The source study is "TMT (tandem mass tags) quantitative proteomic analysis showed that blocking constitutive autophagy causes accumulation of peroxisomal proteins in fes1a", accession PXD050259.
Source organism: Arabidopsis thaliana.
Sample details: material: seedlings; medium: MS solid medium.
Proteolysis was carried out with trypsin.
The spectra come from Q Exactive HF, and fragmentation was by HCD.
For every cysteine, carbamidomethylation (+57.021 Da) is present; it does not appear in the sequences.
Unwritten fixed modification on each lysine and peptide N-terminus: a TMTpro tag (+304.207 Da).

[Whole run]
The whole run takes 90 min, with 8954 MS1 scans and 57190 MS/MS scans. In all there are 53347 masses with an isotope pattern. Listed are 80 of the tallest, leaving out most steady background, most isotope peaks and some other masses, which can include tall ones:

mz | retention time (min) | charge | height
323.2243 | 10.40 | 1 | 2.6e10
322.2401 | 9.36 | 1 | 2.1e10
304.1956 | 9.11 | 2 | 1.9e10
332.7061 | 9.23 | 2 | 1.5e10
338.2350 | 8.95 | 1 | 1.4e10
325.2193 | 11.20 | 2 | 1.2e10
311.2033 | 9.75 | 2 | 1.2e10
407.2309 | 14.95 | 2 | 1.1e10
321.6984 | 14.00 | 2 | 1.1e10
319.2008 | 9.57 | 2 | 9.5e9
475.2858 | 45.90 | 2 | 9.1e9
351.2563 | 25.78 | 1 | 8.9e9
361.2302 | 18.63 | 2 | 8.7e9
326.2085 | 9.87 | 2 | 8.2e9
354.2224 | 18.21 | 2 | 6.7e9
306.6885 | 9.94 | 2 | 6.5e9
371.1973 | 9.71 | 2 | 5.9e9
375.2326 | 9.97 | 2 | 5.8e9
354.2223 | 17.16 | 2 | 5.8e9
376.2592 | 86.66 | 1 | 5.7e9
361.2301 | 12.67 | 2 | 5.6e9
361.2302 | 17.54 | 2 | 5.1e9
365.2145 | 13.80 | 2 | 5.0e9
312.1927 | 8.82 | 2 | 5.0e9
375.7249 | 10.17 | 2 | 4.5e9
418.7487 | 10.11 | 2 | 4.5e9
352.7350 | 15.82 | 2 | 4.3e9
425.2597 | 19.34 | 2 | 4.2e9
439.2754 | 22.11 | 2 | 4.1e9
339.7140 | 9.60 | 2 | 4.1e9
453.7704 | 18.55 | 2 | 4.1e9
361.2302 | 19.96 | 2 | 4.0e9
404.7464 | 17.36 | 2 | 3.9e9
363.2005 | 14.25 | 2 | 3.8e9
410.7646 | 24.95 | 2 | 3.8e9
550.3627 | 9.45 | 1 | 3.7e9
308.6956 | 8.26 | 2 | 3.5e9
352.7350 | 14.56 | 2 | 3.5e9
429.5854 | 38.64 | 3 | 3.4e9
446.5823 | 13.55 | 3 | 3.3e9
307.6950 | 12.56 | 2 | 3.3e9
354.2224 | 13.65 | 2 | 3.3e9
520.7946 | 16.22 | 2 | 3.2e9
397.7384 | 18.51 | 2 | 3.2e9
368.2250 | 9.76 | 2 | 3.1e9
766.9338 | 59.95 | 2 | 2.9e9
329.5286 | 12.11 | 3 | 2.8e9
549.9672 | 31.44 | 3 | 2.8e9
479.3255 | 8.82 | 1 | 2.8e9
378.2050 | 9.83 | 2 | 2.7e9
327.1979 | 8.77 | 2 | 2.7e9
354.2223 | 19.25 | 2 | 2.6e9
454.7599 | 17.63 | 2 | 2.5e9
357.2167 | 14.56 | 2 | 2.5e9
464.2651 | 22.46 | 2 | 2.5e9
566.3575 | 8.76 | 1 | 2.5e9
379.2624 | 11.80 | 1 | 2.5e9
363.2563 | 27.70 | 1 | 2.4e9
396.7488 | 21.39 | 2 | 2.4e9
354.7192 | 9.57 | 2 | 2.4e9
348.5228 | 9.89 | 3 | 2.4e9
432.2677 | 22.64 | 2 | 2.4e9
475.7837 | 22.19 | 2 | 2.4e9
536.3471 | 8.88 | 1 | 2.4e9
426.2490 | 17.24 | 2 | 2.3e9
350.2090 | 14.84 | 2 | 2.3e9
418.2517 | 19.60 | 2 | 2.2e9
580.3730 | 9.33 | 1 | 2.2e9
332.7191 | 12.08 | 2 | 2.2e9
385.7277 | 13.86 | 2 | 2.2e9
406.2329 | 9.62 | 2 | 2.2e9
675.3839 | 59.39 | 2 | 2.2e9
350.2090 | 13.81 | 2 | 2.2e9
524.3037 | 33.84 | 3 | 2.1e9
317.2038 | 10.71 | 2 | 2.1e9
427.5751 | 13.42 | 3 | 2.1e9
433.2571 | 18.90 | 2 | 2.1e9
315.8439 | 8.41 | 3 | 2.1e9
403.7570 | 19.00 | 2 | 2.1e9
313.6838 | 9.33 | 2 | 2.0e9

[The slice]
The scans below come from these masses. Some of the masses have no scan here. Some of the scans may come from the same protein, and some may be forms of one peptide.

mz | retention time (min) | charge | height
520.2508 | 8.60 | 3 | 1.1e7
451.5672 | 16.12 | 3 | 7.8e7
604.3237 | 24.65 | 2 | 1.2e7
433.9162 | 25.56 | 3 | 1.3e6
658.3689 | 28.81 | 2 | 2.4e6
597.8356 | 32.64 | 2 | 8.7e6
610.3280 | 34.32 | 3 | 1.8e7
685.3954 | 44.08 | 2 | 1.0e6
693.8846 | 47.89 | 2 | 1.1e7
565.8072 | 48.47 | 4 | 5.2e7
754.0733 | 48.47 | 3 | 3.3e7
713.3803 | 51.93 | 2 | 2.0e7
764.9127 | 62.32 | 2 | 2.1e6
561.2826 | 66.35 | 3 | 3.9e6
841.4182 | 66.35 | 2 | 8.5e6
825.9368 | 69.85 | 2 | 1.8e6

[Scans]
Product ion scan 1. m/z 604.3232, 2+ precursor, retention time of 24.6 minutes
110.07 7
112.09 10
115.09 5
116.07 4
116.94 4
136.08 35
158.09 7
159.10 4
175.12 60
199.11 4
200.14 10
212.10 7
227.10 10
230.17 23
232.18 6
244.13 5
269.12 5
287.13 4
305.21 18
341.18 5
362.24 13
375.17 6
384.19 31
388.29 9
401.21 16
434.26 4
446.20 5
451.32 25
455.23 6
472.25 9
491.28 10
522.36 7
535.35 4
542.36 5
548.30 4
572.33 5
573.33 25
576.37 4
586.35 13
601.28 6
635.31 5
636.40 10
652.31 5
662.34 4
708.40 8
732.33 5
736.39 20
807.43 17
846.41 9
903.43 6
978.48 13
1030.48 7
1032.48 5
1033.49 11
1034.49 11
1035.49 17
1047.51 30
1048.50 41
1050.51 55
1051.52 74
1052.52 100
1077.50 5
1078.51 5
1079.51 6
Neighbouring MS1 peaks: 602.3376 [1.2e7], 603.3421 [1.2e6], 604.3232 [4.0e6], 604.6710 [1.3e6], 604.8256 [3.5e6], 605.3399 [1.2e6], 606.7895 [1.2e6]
Interpreted peaks: y(1)+ +R 175.12; y(3)+ +PE 401.21; y(4)+ +A 472.25; y(7)+ +PNY 846.41; b(1)+ +G 362.24; b(3)+ +PN 573.33; b(4)+ +Y 736.39; b(5)+ +A 807.43; y(1)-NH3+ 158.09; y(2)-NH3+ 287.13; y(3)-NH3+ 384.19; y(4)-NH3+ 455.23; y(6)-NH3+ 732.33; a(4)+ 708.40; int PNY 375.17; int PNYA 446.20; immonium R-NH3 112.09; immonium Y 136.08; whole tag 305.21
First choice: GPNYAPER (99%)

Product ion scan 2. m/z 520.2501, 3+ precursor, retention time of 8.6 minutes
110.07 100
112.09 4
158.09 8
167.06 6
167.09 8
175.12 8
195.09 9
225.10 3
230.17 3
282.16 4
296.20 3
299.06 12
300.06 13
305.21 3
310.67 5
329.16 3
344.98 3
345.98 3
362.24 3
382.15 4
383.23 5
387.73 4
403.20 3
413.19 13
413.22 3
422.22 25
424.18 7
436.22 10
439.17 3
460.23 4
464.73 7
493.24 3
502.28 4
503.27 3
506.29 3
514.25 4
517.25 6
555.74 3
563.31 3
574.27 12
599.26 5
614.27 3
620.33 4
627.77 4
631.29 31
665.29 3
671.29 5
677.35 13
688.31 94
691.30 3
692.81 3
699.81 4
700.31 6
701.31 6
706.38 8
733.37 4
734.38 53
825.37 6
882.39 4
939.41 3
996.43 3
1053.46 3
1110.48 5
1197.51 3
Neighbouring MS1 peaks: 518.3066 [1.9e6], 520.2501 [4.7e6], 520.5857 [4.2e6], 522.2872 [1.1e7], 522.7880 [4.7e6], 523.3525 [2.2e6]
Interpreted peaks: y(1)+ +R 175.12; y(5)+ 403.20; y(6)+ +G 460.23; y(7)+ +G 517.25; y(8)+ +G 574.27; y(9)+ +G 631.29; y(10)+ +G 688.31; y(11)+ +H 825.37; y(11)++ 413.19; y(12)+ +G 882.39; y(13)+ +G 939.41; y(14)+ +G 996.43; y(15)+ +G 1053.46; y(16)+ +G 1110.48; y(16)++ 555.74; y(17)+ +S 1197.51; y(17)++ 599.26; b(1)+ +G 362.24; b(3)+ +SG 506.29; b(4)+ +G 563.31; b(5)+ +G 620.33; b(6)+ +G 677.35; b(7)+ +G 734.38; b(8)++ +H 436.22; b(9)++ +G 464.73; b(10)++ +G 493.24; y(1)-NH3+ 158.09; y(4)-NH3+ 329.16; y(9)-NH3+ 614.27; y(10)-NH3+ 671.29; a(7)+ 706.38; precursor-H2O+++ 514.25; int GH-CO 167.09; int GH 195.09; immonium H 110.07; immonium R-NH3 112.09; whole tag 305.21
First choice: GSGGGGGHGGGGGGGGGR (99%)

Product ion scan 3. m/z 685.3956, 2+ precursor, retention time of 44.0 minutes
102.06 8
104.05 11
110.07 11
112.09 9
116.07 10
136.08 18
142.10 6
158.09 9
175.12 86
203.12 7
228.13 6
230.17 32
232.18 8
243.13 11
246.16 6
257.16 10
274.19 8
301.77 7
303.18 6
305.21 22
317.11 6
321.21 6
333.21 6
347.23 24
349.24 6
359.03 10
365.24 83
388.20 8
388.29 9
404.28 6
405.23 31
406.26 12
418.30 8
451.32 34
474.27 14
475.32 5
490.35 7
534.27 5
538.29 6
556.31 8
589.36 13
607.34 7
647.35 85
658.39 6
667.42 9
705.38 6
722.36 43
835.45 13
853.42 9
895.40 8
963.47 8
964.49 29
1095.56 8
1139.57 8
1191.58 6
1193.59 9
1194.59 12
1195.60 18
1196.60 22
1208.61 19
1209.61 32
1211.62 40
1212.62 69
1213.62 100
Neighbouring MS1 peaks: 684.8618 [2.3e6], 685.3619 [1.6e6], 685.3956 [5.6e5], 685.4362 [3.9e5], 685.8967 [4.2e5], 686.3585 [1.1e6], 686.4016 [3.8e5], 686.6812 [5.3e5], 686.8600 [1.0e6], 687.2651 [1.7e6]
Interpreted peaks: y(1)+ +K 451.32; b(1)+ +I 418.30; b(2)+ +G 475.32; b(4)+ +DD 705.38; whole tag 305.21
First choice: IGDDVDK (65%); else none of these (35%)
Likely also present: TSNDLEMVR (2+), giving y(1)+ 175.12; y(2)+ 274.19; y(3)+ 405.23; y(4)+ 534.27; b(3)+ 607.34; y(5)+ 647.35; b(4)+ 722.36; b(5)+ 835.45; b(6)+ 964.49; b(8)+ 1194.59

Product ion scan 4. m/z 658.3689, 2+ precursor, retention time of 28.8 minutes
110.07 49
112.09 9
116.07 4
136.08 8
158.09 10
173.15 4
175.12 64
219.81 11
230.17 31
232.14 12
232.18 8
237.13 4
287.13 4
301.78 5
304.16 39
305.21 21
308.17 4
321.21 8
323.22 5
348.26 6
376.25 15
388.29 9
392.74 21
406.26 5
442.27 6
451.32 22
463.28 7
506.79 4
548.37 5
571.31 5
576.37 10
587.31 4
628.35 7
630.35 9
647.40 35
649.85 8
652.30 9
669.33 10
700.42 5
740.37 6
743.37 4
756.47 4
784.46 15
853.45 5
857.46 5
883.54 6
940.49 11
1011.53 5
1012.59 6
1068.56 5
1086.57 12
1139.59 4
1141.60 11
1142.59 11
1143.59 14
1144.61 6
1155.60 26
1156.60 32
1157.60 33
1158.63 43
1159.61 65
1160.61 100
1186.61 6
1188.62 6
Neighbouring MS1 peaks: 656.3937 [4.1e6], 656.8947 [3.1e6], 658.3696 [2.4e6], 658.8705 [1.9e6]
Interpreted peaks: y(1)+ +R 175.12; y(2)+ +E 304.16; y(5)+ +HVE 669.33; y(6)+ +A 740.37; y(7)+ +L 853.45; y(8)+ +S 940.49; b(1)+ +A 376.25; b(2)+ +S 463.28; b(3)+ +L 576.37; b(4)+ +A 647.40; b(5)+ +H 784.46; b(5)++ 392.74; b(6)+ +V 883.54; b(6)++ 442.27; b(7)++ +E 506.79; b(8)+ +E 1141.60; b(8)++ 571.31; y(1)-NH3+ 158.09; y(2)-NH3+ 287.13; y(5)-NH3+ 652.30; a(1)+ 348.26; a(3)+ 548.37; a(5)+ 756.47; precursor-NH3++ 649.85; int AHV 308.17; immonium H 110.07; immonium R-NH3 112.09; whole tag 305.21
First choice: ASLAHVEER (99%)

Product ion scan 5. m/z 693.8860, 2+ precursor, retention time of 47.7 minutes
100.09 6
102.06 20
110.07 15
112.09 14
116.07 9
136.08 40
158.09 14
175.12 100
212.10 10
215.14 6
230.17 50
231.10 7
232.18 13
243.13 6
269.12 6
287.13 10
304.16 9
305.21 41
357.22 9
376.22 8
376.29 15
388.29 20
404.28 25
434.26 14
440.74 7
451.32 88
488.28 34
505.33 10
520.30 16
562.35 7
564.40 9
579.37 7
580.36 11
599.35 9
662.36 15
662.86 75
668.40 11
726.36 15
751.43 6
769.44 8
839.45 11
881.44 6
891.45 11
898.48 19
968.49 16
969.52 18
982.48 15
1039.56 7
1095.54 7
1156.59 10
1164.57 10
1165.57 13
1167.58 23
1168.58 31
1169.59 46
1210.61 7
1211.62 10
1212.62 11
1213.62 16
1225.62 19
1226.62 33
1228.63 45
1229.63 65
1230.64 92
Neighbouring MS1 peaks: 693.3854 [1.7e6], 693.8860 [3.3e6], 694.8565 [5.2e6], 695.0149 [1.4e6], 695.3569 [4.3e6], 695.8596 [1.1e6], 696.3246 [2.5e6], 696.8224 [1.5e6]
Interpreted peaks: y(1)+ +R 175.12; y(2)+ +E 304.16; y(4)+ +AI 488.28; y(7)+ +YTE 881.44; y(8)+ +T 982.48; b(1)+ +V 404.28; b(2)+ +T 505.33; b(3)+ +Y 668.40; b(4)+ +T 769.44; b(5)+ +E 898.48; b(6)+ +A 969.52; y(1)-NH3+ 158.09; y(2)-NH3+ 287.13; b(4)-H2O+ 751.43; a(1)+ 376.29; immonium E 102.06; immonium R-NH3 112.09; immonium Y 136.08; whole tag 305.21
First choice: VTYTEAIER with an M+1 precursor (99%)

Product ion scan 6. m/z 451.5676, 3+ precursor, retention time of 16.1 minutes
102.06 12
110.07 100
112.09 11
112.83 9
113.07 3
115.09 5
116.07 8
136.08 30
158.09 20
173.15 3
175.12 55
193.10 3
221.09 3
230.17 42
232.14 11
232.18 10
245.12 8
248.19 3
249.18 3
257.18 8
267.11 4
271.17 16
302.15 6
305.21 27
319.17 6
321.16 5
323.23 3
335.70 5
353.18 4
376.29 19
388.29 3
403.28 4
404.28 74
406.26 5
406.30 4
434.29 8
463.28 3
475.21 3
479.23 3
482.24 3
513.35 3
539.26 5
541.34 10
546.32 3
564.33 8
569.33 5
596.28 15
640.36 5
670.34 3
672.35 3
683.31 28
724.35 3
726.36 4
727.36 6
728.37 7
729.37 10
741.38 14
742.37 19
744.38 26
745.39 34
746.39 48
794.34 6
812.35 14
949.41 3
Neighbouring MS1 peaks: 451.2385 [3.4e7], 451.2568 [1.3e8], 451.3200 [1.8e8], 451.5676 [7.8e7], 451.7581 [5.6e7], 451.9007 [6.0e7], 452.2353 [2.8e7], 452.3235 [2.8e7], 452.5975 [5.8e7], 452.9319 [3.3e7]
Interpreted peaks: y(1)+ +R 175.12; y(3)+ +GS 319.17; y(4)+ +Y 482.24; y(5)+ +G 539.26; y(6)+ +G 596.28; y(7)+ +S 683.31; y(8)+ +E 812.35; y(9)+ +H 949.41; y(9)++ 475.21; b(1)+ +V 404.28; b(2)+ +H 541.34; b(2)++ 271.17; b(3)++ +E 335.70; y(1)-NH3+ 158.09; y(2)-NH3+ 245.12; y(3)-NH3+ 302.15; y(8)-H2O+ 794.34; a(1)+ 376.29; a(2)+ 513.35; int GY-CO 193.10; int GY 221.09; int HE 267.11; immonium E 102.06; immonium H 110.07; immonium R-NH3 112.09; immonium Y 136.08; whole tag 305.21
First choice: VHESGGYGSR (99%)

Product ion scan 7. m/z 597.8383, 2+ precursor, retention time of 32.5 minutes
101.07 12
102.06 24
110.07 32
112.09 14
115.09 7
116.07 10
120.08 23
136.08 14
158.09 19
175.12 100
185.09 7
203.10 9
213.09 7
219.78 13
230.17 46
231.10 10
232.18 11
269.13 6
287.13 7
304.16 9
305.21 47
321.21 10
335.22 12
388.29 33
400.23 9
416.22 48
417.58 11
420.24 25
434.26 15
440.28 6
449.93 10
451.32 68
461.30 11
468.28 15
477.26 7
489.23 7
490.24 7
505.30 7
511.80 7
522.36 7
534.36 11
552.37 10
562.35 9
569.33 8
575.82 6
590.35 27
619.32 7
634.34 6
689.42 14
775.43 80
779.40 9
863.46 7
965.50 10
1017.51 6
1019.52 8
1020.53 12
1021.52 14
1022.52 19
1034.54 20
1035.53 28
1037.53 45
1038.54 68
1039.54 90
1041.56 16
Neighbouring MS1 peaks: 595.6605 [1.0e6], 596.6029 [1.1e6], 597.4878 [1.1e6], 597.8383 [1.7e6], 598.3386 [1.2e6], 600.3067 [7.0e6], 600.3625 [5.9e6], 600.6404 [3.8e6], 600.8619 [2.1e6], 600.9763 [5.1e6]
Interpreted peaks: y(1)+ +R 175.12; y(2)+ +E 304.16; y(7)+ 775.43; b(1)+ +D 420.24; b(2)+ +G 477.26; b(3)+ +L 590.35; b(4)+ +V 689.42; y(1)-NH3+ 158.09; y(2)-NH3+ 287.13; y(4)-NH3+ 489.23; a(3)+ 562.35; immonium E 102.06; immonium R-NH3 112.09; whole tag 305.21
First choice: DGLVTTER (99%)

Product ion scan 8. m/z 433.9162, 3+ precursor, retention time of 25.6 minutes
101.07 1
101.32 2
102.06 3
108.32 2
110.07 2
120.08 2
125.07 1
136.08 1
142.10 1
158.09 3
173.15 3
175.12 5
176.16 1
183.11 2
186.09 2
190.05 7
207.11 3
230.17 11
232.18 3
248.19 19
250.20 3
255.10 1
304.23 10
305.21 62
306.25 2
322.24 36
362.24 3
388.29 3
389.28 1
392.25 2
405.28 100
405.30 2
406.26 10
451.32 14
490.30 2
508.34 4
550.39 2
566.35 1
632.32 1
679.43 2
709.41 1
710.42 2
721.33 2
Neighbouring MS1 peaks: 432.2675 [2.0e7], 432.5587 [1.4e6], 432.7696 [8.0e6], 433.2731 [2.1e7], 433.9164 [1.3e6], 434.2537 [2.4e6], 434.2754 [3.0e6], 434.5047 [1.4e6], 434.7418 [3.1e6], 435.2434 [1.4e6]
Interpreted peaks: nothing assigned
First choice: no peptide assigned

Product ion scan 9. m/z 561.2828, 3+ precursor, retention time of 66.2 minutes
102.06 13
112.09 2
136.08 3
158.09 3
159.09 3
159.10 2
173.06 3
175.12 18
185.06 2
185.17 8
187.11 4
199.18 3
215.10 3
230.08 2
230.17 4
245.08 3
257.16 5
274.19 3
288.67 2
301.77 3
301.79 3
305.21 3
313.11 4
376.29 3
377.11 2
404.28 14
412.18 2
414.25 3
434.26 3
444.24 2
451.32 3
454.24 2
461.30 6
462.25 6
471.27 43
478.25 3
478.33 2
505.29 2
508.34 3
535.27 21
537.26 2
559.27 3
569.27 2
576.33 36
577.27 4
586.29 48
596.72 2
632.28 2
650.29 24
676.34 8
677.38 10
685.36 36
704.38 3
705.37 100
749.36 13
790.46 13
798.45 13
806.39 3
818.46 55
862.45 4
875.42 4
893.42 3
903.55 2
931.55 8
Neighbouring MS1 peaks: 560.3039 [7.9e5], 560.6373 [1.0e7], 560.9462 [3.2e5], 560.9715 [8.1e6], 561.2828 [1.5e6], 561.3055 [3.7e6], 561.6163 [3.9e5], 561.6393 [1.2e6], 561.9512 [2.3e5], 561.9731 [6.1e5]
Interpreted peaks: y(1)+ +R 175.12; y(3)+ +WT 462.25; y(4)+ +D 577.27; y(5)+ +V 676.34; b(1)+ +E 434.26; b(2)+ +A 505.29; b(5)+ +GDE 806.39; b(6)+ +S 893.42; y(1)-NH3+ 158.09; immonium E 102.06; immonium R-NH3 112.09; immonium W 159.09; whole tag 305.21
First choice: EAGDESIVDWTR (90%)
Likely also present: VGDELLVDGGM[Oxidation]VR (3+), giving y(2)+ 274.19; b(2)+ 461.30; y(4)+ 478.25; y(5)+ 535.27; b(3)+ 576.33; y(6)+ 650.29; b(4)+ 705.37; y(7)+ 749.36; b(5)+ 818.46; b(6)+ 931.55

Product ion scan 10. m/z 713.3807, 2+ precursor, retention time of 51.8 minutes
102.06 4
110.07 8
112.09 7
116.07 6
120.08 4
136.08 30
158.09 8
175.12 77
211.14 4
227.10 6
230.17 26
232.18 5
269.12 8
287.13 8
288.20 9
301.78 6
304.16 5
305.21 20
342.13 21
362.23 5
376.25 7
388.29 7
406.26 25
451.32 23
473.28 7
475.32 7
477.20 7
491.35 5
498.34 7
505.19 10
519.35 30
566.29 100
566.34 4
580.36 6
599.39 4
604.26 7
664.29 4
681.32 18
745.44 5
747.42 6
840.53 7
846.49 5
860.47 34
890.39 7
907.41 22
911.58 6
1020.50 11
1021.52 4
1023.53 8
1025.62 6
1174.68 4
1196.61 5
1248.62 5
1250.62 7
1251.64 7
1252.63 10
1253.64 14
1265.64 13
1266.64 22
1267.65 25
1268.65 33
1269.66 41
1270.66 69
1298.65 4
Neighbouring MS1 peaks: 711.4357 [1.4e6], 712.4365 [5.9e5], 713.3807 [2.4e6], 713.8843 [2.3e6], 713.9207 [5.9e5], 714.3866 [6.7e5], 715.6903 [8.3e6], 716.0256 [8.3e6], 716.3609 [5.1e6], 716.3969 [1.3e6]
Interpreted peaks: y(1)+ +R 175.12; y(2)+ +E 304.16; y(4)+ +YV 566.29; y(5)+ +D 681.32; y(7)+ +PE 907.41; y(8)+ +L 1020.50; b(1)+ +T 406.26; b(2)+ +L 519.35; b(4)+ +PE 745.44; b(5)+ +D 860.47; b(6)+ +Y 1023.53; b(8)+ +VE 1251.64; y(1)-NH3+ 158.09; y(2)-NH3+ 287.13; y(5)-NH3+ 664.29; y(7)-NH3+ 890.39; a(2)+ 491.35; int LP 211.14; int PE 227.10; int PED 342.13; int PEDY 505.19; int PEDYV 604.26; immonium E 102.06; immonium R-NH3 112.09; immonium Y 136.08; whole tag 305.21; b(8)+ M+1 1252.63; b(8)+ M+2 1253.64
First choice: TLPEDYVER (99%)

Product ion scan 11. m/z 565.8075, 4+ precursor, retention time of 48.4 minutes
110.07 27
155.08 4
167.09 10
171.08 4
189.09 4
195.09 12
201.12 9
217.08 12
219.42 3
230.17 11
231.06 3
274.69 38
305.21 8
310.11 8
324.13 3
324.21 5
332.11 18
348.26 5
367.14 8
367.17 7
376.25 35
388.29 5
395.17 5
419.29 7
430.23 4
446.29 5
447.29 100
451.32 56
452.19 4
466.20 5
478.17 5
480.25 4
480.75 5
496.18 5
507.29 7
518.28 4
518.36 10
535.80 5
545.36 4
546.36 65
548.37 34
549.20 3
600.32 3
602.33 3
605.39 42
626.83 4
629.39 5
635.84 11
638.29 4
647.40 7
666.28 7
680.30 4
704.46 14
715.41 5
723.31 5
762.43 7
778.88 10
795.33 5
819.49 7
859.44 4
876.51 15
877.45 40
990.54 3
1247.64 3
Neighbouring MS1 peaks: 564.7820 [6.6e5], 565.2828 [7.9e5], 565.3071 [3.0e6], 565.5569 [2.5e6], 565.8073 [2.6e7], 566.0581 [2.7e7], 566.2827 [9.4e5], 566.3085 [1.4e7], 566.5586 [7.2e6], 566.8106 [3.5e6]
Interpreted peaks: y(1)+ +K 451.32; y(2)+ +P 548.37; y(2)++ 274.69; y(3)+ +G 605.39; y(4)+ +V 704.46; y(5)+ +D 819.49; y(6)+ +G 876.51; y(7)++ +H 507.29; y(8)++ +G 535.80; y(9)++ +E 600.32; y(10)++ +A 635.84; b(1)+ +A 376.25; b(2)+ +A 447.29; b(3)+ +V 546.36; b(4)+ +T 647.40; b(5)+ +D 762.43; b(6)+ +D 877.45; b(7)+ +I 990.54; b(10)+ +AEG 1247.64; b(13)++ +HGD 778.88; y(10)-H2O++ 626.83; b(4)-H2O+ 629.39; b(6)-H2O+ 859.44; a(1)+ 348.26; a(2)+ 419.29; a(3)+ 518.36; int GP 155.08; int GH-CO 167.09; int TD-CO 189.09; int GH 195.09; int VT 201.12; int TD 217.08; int DD 231.06; int HGD 310.11; int EGH 324.13; int TDD 332.11; int GHGD 367.14; int AEGH 395.17; immonium H 110.07; whole tag 305.21
First choice: AAVTDDIAEGHGDVGPK (99%)

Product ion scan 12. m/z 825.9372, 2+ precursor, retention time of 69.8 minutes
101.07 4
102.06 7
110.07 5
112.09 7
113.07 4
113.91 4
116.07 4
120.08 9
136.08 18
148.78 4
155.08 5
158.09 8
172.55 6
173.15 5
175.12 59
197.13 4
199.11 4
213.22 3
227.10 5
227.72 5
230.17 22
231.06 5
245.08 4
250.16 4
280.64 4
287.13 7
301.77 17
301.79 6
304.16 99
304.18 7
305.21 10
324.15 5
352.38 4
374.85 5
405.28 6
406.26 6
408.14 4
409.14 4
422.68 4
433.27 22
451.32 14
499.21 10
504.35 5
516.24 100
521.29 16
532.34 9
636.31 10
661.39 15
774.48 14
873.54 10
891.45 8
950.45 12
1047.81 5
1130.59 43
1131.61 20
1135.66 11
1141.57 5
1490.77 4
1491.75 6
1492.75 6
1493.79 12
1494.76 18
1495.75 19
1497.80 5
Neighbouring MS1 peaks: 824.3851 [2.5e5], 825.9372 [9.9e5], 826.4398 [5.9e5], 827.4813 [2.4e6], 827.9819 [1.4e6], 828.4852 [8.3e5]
Interpreted peaks: y(1)+ +R 175.12; y(2)+ +E 304.16; y(4)+ +PD 516.24; b(1)+ +Q 433.27; b(2)+ +V 532.34; b(3)+ +E 661.39; b(4)+ +I 774.48; b(5)+ +V 873.54; y(1)-NH3+ 158.09; y(2)-NH3+ 287.13; y(4)-NH3+ 499.21; a(1)+ 405.28; a(2)+ 504.35; int DE 245.08; immonium Q 101.07; immonium E 102.06; immonium R-NH3 112.09; immonium F 120.08; whole tag 305.21
First choice: QVEIVFDPDER (99%)

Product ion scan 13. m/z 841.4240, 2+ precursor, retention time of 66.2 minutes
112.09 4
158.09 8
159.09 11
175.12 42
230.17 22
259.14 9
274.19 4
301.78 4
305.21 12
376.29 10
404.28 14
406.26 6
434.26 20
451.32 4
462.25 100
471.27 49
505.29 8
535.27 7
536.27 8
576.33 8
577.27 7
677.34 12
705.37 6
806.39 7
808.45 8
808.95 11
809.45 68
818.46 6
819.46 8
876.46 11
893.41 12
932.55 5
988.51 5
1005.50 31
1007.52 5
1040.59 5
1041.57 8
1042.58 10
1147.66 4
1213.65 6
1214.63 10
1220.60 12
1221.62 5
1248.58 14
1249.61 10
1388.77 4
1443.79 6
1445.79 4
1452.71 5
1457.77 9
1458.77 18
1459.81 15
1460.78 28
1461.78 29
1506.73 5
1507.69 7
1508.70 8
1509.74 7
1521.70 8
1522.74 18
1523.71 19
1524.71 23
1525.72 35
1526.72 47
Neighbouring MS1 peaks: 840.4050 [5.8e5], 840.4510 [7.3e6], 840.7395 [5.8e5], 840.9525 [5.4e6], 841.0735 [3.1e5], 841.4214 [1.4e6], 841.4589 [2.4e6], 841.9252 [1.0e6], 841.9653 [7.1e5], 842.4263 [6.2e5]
Same neutral mass as scan 9, in a different charge state and at about the same time. Recurring here: that scan's b(1)+, b(2)+, b(5)+, b(6)+, y(1)+, y(3)+ and y(4)+.
Interpreted peaks: y(1)+ +R 175.12; y(3)+ +WT 462.25; y(4)+ +D 577.27; y(7)+ +SIV 876.46; y(8)+ +E 1005.50; y(11)+ +AGD 1248.58; b(1)+ +E 434.26; b(2)+ +A 505.29; b(4)+ +GD 677.34; b(5)+ +E 806.39; b(6)+ +S 893.41; b(9)+ +IVD 1220.60; y(1)-NH3+ 158.09; y(2)-NH3+ 259.14; a(1)+ 406.26; immonium R-NH3 112.09; immonium W 159.09; whole tag 305.21
First choice: EAGDESIVDWTR (99%)

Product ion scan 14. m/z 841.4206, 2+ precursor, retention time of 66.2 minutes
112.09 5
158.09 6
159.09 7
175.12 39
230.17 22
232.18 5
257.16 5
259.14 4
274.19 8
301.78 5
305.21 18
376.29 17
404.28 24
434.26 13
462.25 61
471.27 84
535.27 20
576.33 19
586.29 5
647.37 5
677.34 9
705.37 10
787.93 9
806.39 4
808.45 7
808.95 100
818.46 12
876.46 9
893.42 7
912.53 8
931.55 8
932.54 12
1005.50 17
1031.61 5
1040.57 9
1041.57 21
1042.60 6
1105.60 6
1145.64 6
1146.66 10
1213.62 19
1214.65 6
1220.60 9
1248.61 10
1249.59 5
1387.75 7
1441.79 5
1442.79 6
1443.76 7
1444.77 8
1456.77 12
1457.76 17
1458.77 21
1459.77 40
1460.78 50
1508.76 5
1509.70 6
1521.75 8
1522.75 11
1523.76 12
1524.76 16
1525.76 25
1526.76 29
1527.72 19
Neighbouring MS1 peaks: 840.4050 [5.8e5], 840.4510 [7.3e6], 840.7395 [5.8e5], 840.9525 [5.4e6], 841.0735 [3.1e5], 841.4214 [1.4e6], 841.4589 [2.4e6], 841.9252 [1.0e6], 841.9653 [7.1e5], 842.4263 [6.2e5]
Same neutral mass as scan 9, at another charge and at about the same time. The peaks in common include scan 9's b(1)+, b(5)+, b(6)+, y(1)+ and y(3)+.
Interpreted peaks: y(1)+ +R 175.12; y(3)+ +WT 462.25; y(7)+ 876.46; y(8)+ +E 1005.50; b(1)+ +E 434.26; b(4)+ +AGD 677.34; b(5)+ +E 806.39; b(6)+ +S 893.42; b(9)+ +IVD 1220.60; y(1)-NH3+ 158.09; y(2)-NH3+ 259.14; immonium R-NH3 112.09; immonium W 159.09; whole tag 305.21
First choice: EAGDESIVDWTR (99%)

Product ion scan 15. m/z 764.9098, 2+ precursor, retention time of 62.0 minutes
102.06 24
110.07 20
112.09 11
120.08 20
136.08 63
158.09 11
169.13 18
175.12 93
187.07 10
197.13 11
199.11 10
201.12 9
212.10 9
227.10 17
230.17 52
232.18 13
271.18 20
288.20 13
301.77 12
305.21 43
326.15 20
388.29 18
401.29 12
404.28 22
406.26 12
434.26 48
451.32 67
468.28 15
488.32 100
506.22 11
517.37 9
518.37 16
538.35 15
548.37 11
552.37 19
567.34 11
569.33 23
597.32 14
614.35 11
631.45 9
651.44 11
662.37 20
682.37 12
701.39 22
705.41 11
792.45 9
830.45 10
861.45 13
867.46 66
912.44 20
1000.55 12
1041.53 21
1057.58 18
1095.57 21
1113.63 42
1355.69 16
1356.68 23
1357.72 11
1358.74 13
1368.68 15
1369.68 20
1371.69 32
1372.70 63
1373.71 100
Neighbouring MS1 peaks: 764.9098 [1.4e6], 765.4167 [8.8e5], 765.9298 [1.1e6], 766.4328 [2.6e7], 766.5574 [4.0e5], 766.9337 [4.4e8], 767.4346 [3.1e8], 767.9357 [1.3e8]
Interpreted peaks: y(1)+ +R 175.12; y(2)+ +L 288.20; y(4)+ +TV 488.32; y(7)+ +TYD 867.46; y(9)+ +ID 1095.57; b(1)+ +E 434.26; b(3)+ +ID 662.37; y(1)-NH3+ 158.09; y(2)-NH3+ 271.18; a(1)+ 406.26; immonium E 102.06; immonium R-NH3 112.09; immonium Y 136.08; whole tag 305.21
First choice: EIDTYDTVLR (99%)

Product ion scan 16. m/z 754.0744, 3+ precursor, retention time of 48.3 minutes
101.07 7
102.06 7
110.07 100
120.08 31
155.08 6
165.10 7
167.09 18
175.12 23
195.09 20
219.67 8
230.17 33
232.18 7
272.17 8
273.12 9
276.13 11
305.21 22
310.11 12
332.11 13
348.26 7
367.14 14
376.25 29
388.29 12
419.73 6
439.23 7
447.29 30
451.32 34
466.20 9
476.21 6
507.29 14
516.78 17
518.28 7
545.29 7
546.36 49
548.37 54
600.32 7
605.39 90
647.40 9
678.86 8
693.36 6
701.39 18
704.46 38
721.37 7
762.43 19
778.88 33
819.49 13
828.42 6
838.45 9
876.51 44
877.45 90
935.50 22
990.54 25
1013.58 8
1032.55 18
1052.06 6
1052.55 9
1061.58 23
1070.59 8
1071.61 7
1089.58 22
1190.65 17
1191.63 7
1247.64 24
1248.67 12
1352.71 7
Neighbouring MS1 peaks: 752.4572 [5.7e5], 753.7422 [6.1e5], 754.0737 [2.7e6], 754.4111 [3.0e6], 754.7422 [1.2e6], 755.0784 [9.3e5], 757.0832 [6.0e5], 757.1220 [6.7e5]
Same neutral mass as scan 11, in a different charge state and at about the same time. The peaks in common include that scan's y(1)+, y(2)+, y(3)+, y(4)+, y(5)+, y(6)+, y(7)++ and y(9)++.
Interpreted peaks: y(1)+ +K 451.32; y(2)+ +P 548.37; y(3)+ +G 605.39; y(4)+ +V 704.46; y(5)+ +D 819.49; y(6)+ +G 876.51; y(7)+ +H 1013.58; y(7)++ 507.29; y(8)+ +G 1070.59; y(9)++ +E 600.32; b(1)+ +A 376.25; b(2)+ +A 447.29; b(3)+ +V 546.36; b(4)+ +T 647.40; b(5)+ +D 762.43; b(6)+ +D 877.45; b(7)+ +I 990.54; b(8)+ +A 1061.58; b(10)+ +EG 1247.64; b(12)++ +HG 721.37; b(13)++ +D 778.88; b(14)++ +V 828.42; a(1)+ 348.26; int GP 155.08; int GH-CO 167.09; int GH 195.09; int HGD 310.11; int TDD 332.11; int GHGD 367.14; immonium E 102.06; immonium H 110.07; whole tag 305.21
First choice: AAVTDDIAEGHGDVGPK (99%)

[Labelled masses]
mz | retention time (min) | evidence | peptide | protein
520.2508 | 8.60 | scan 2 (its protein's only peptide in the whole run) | GSGGGGGHGGGGGGGGGR | Glycine-rich protein (A0A178USH6) (rests on one peptide)
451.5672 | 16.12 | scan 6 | VHESGGYGSR | At4g39280
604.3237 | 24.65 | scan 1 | GPNYAPER | At4g39280
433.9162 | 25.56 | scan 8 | no label | -
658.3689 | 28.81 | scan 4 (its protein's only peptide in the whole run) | ASLAHVEER | SYNC3 (rests on one peptide)
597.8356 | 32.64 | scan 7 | DGLVTTER | NAD-ME2
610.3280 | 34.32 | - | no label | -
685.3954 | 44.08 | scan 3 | IGDDVDK (uncertain) | ISPE, if the peptide is right
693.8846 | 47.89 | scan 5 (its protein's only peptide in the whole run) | VTYTEAIER with an M+1 precursor | SYNC3 (rests on one peptide)
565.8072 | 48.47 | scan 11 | AAVTDDIAEGHGDVGPK | NAD-ME2
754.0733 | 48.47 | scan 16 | AAVTDDIAEGHGDVGPK | NAD-ME2
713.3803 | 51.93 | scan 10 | TLPEDYVER | At4g39280
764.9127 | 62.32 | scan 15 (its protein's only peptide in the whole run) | EIDTYDTVLR | SIA2 (rests on one peptide)
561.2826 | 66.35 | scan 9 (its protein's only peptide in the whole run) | EAGDESIVDWTR | RD2 (rests on one peptide)
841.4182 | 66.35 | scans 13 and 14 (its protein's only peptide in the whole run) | EAGDESIVDWTR | RD2 (rests on one peptide)
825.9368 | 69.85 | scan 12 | QVEIVFDPDER | ISPE

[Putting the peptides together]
- Scans 1, 6 and 10: 3 peptides of Phenylalanine--tRNA ligase alpha subunit, cytoplasmic (At4g39280, Q9T034). These scans cover residues 169-176, 276-284 and 288-297 of its 485 residues.
- Scans 4 and 5: 2 peptides of Asparagine--tRNA ligase, cytoplasmic 3 (SYNC3, Q9SSK1). These scans cover residues 273-281 and 411-419 of its 571 residues.
- Scans 7, 11 and 16: 2 peptides of NAD-dependent malic enzyme 2, mitochondrial (NAD-ME2, Q8L7K9). These scans cover residues 374-381 and 561-577 of its 607 residues.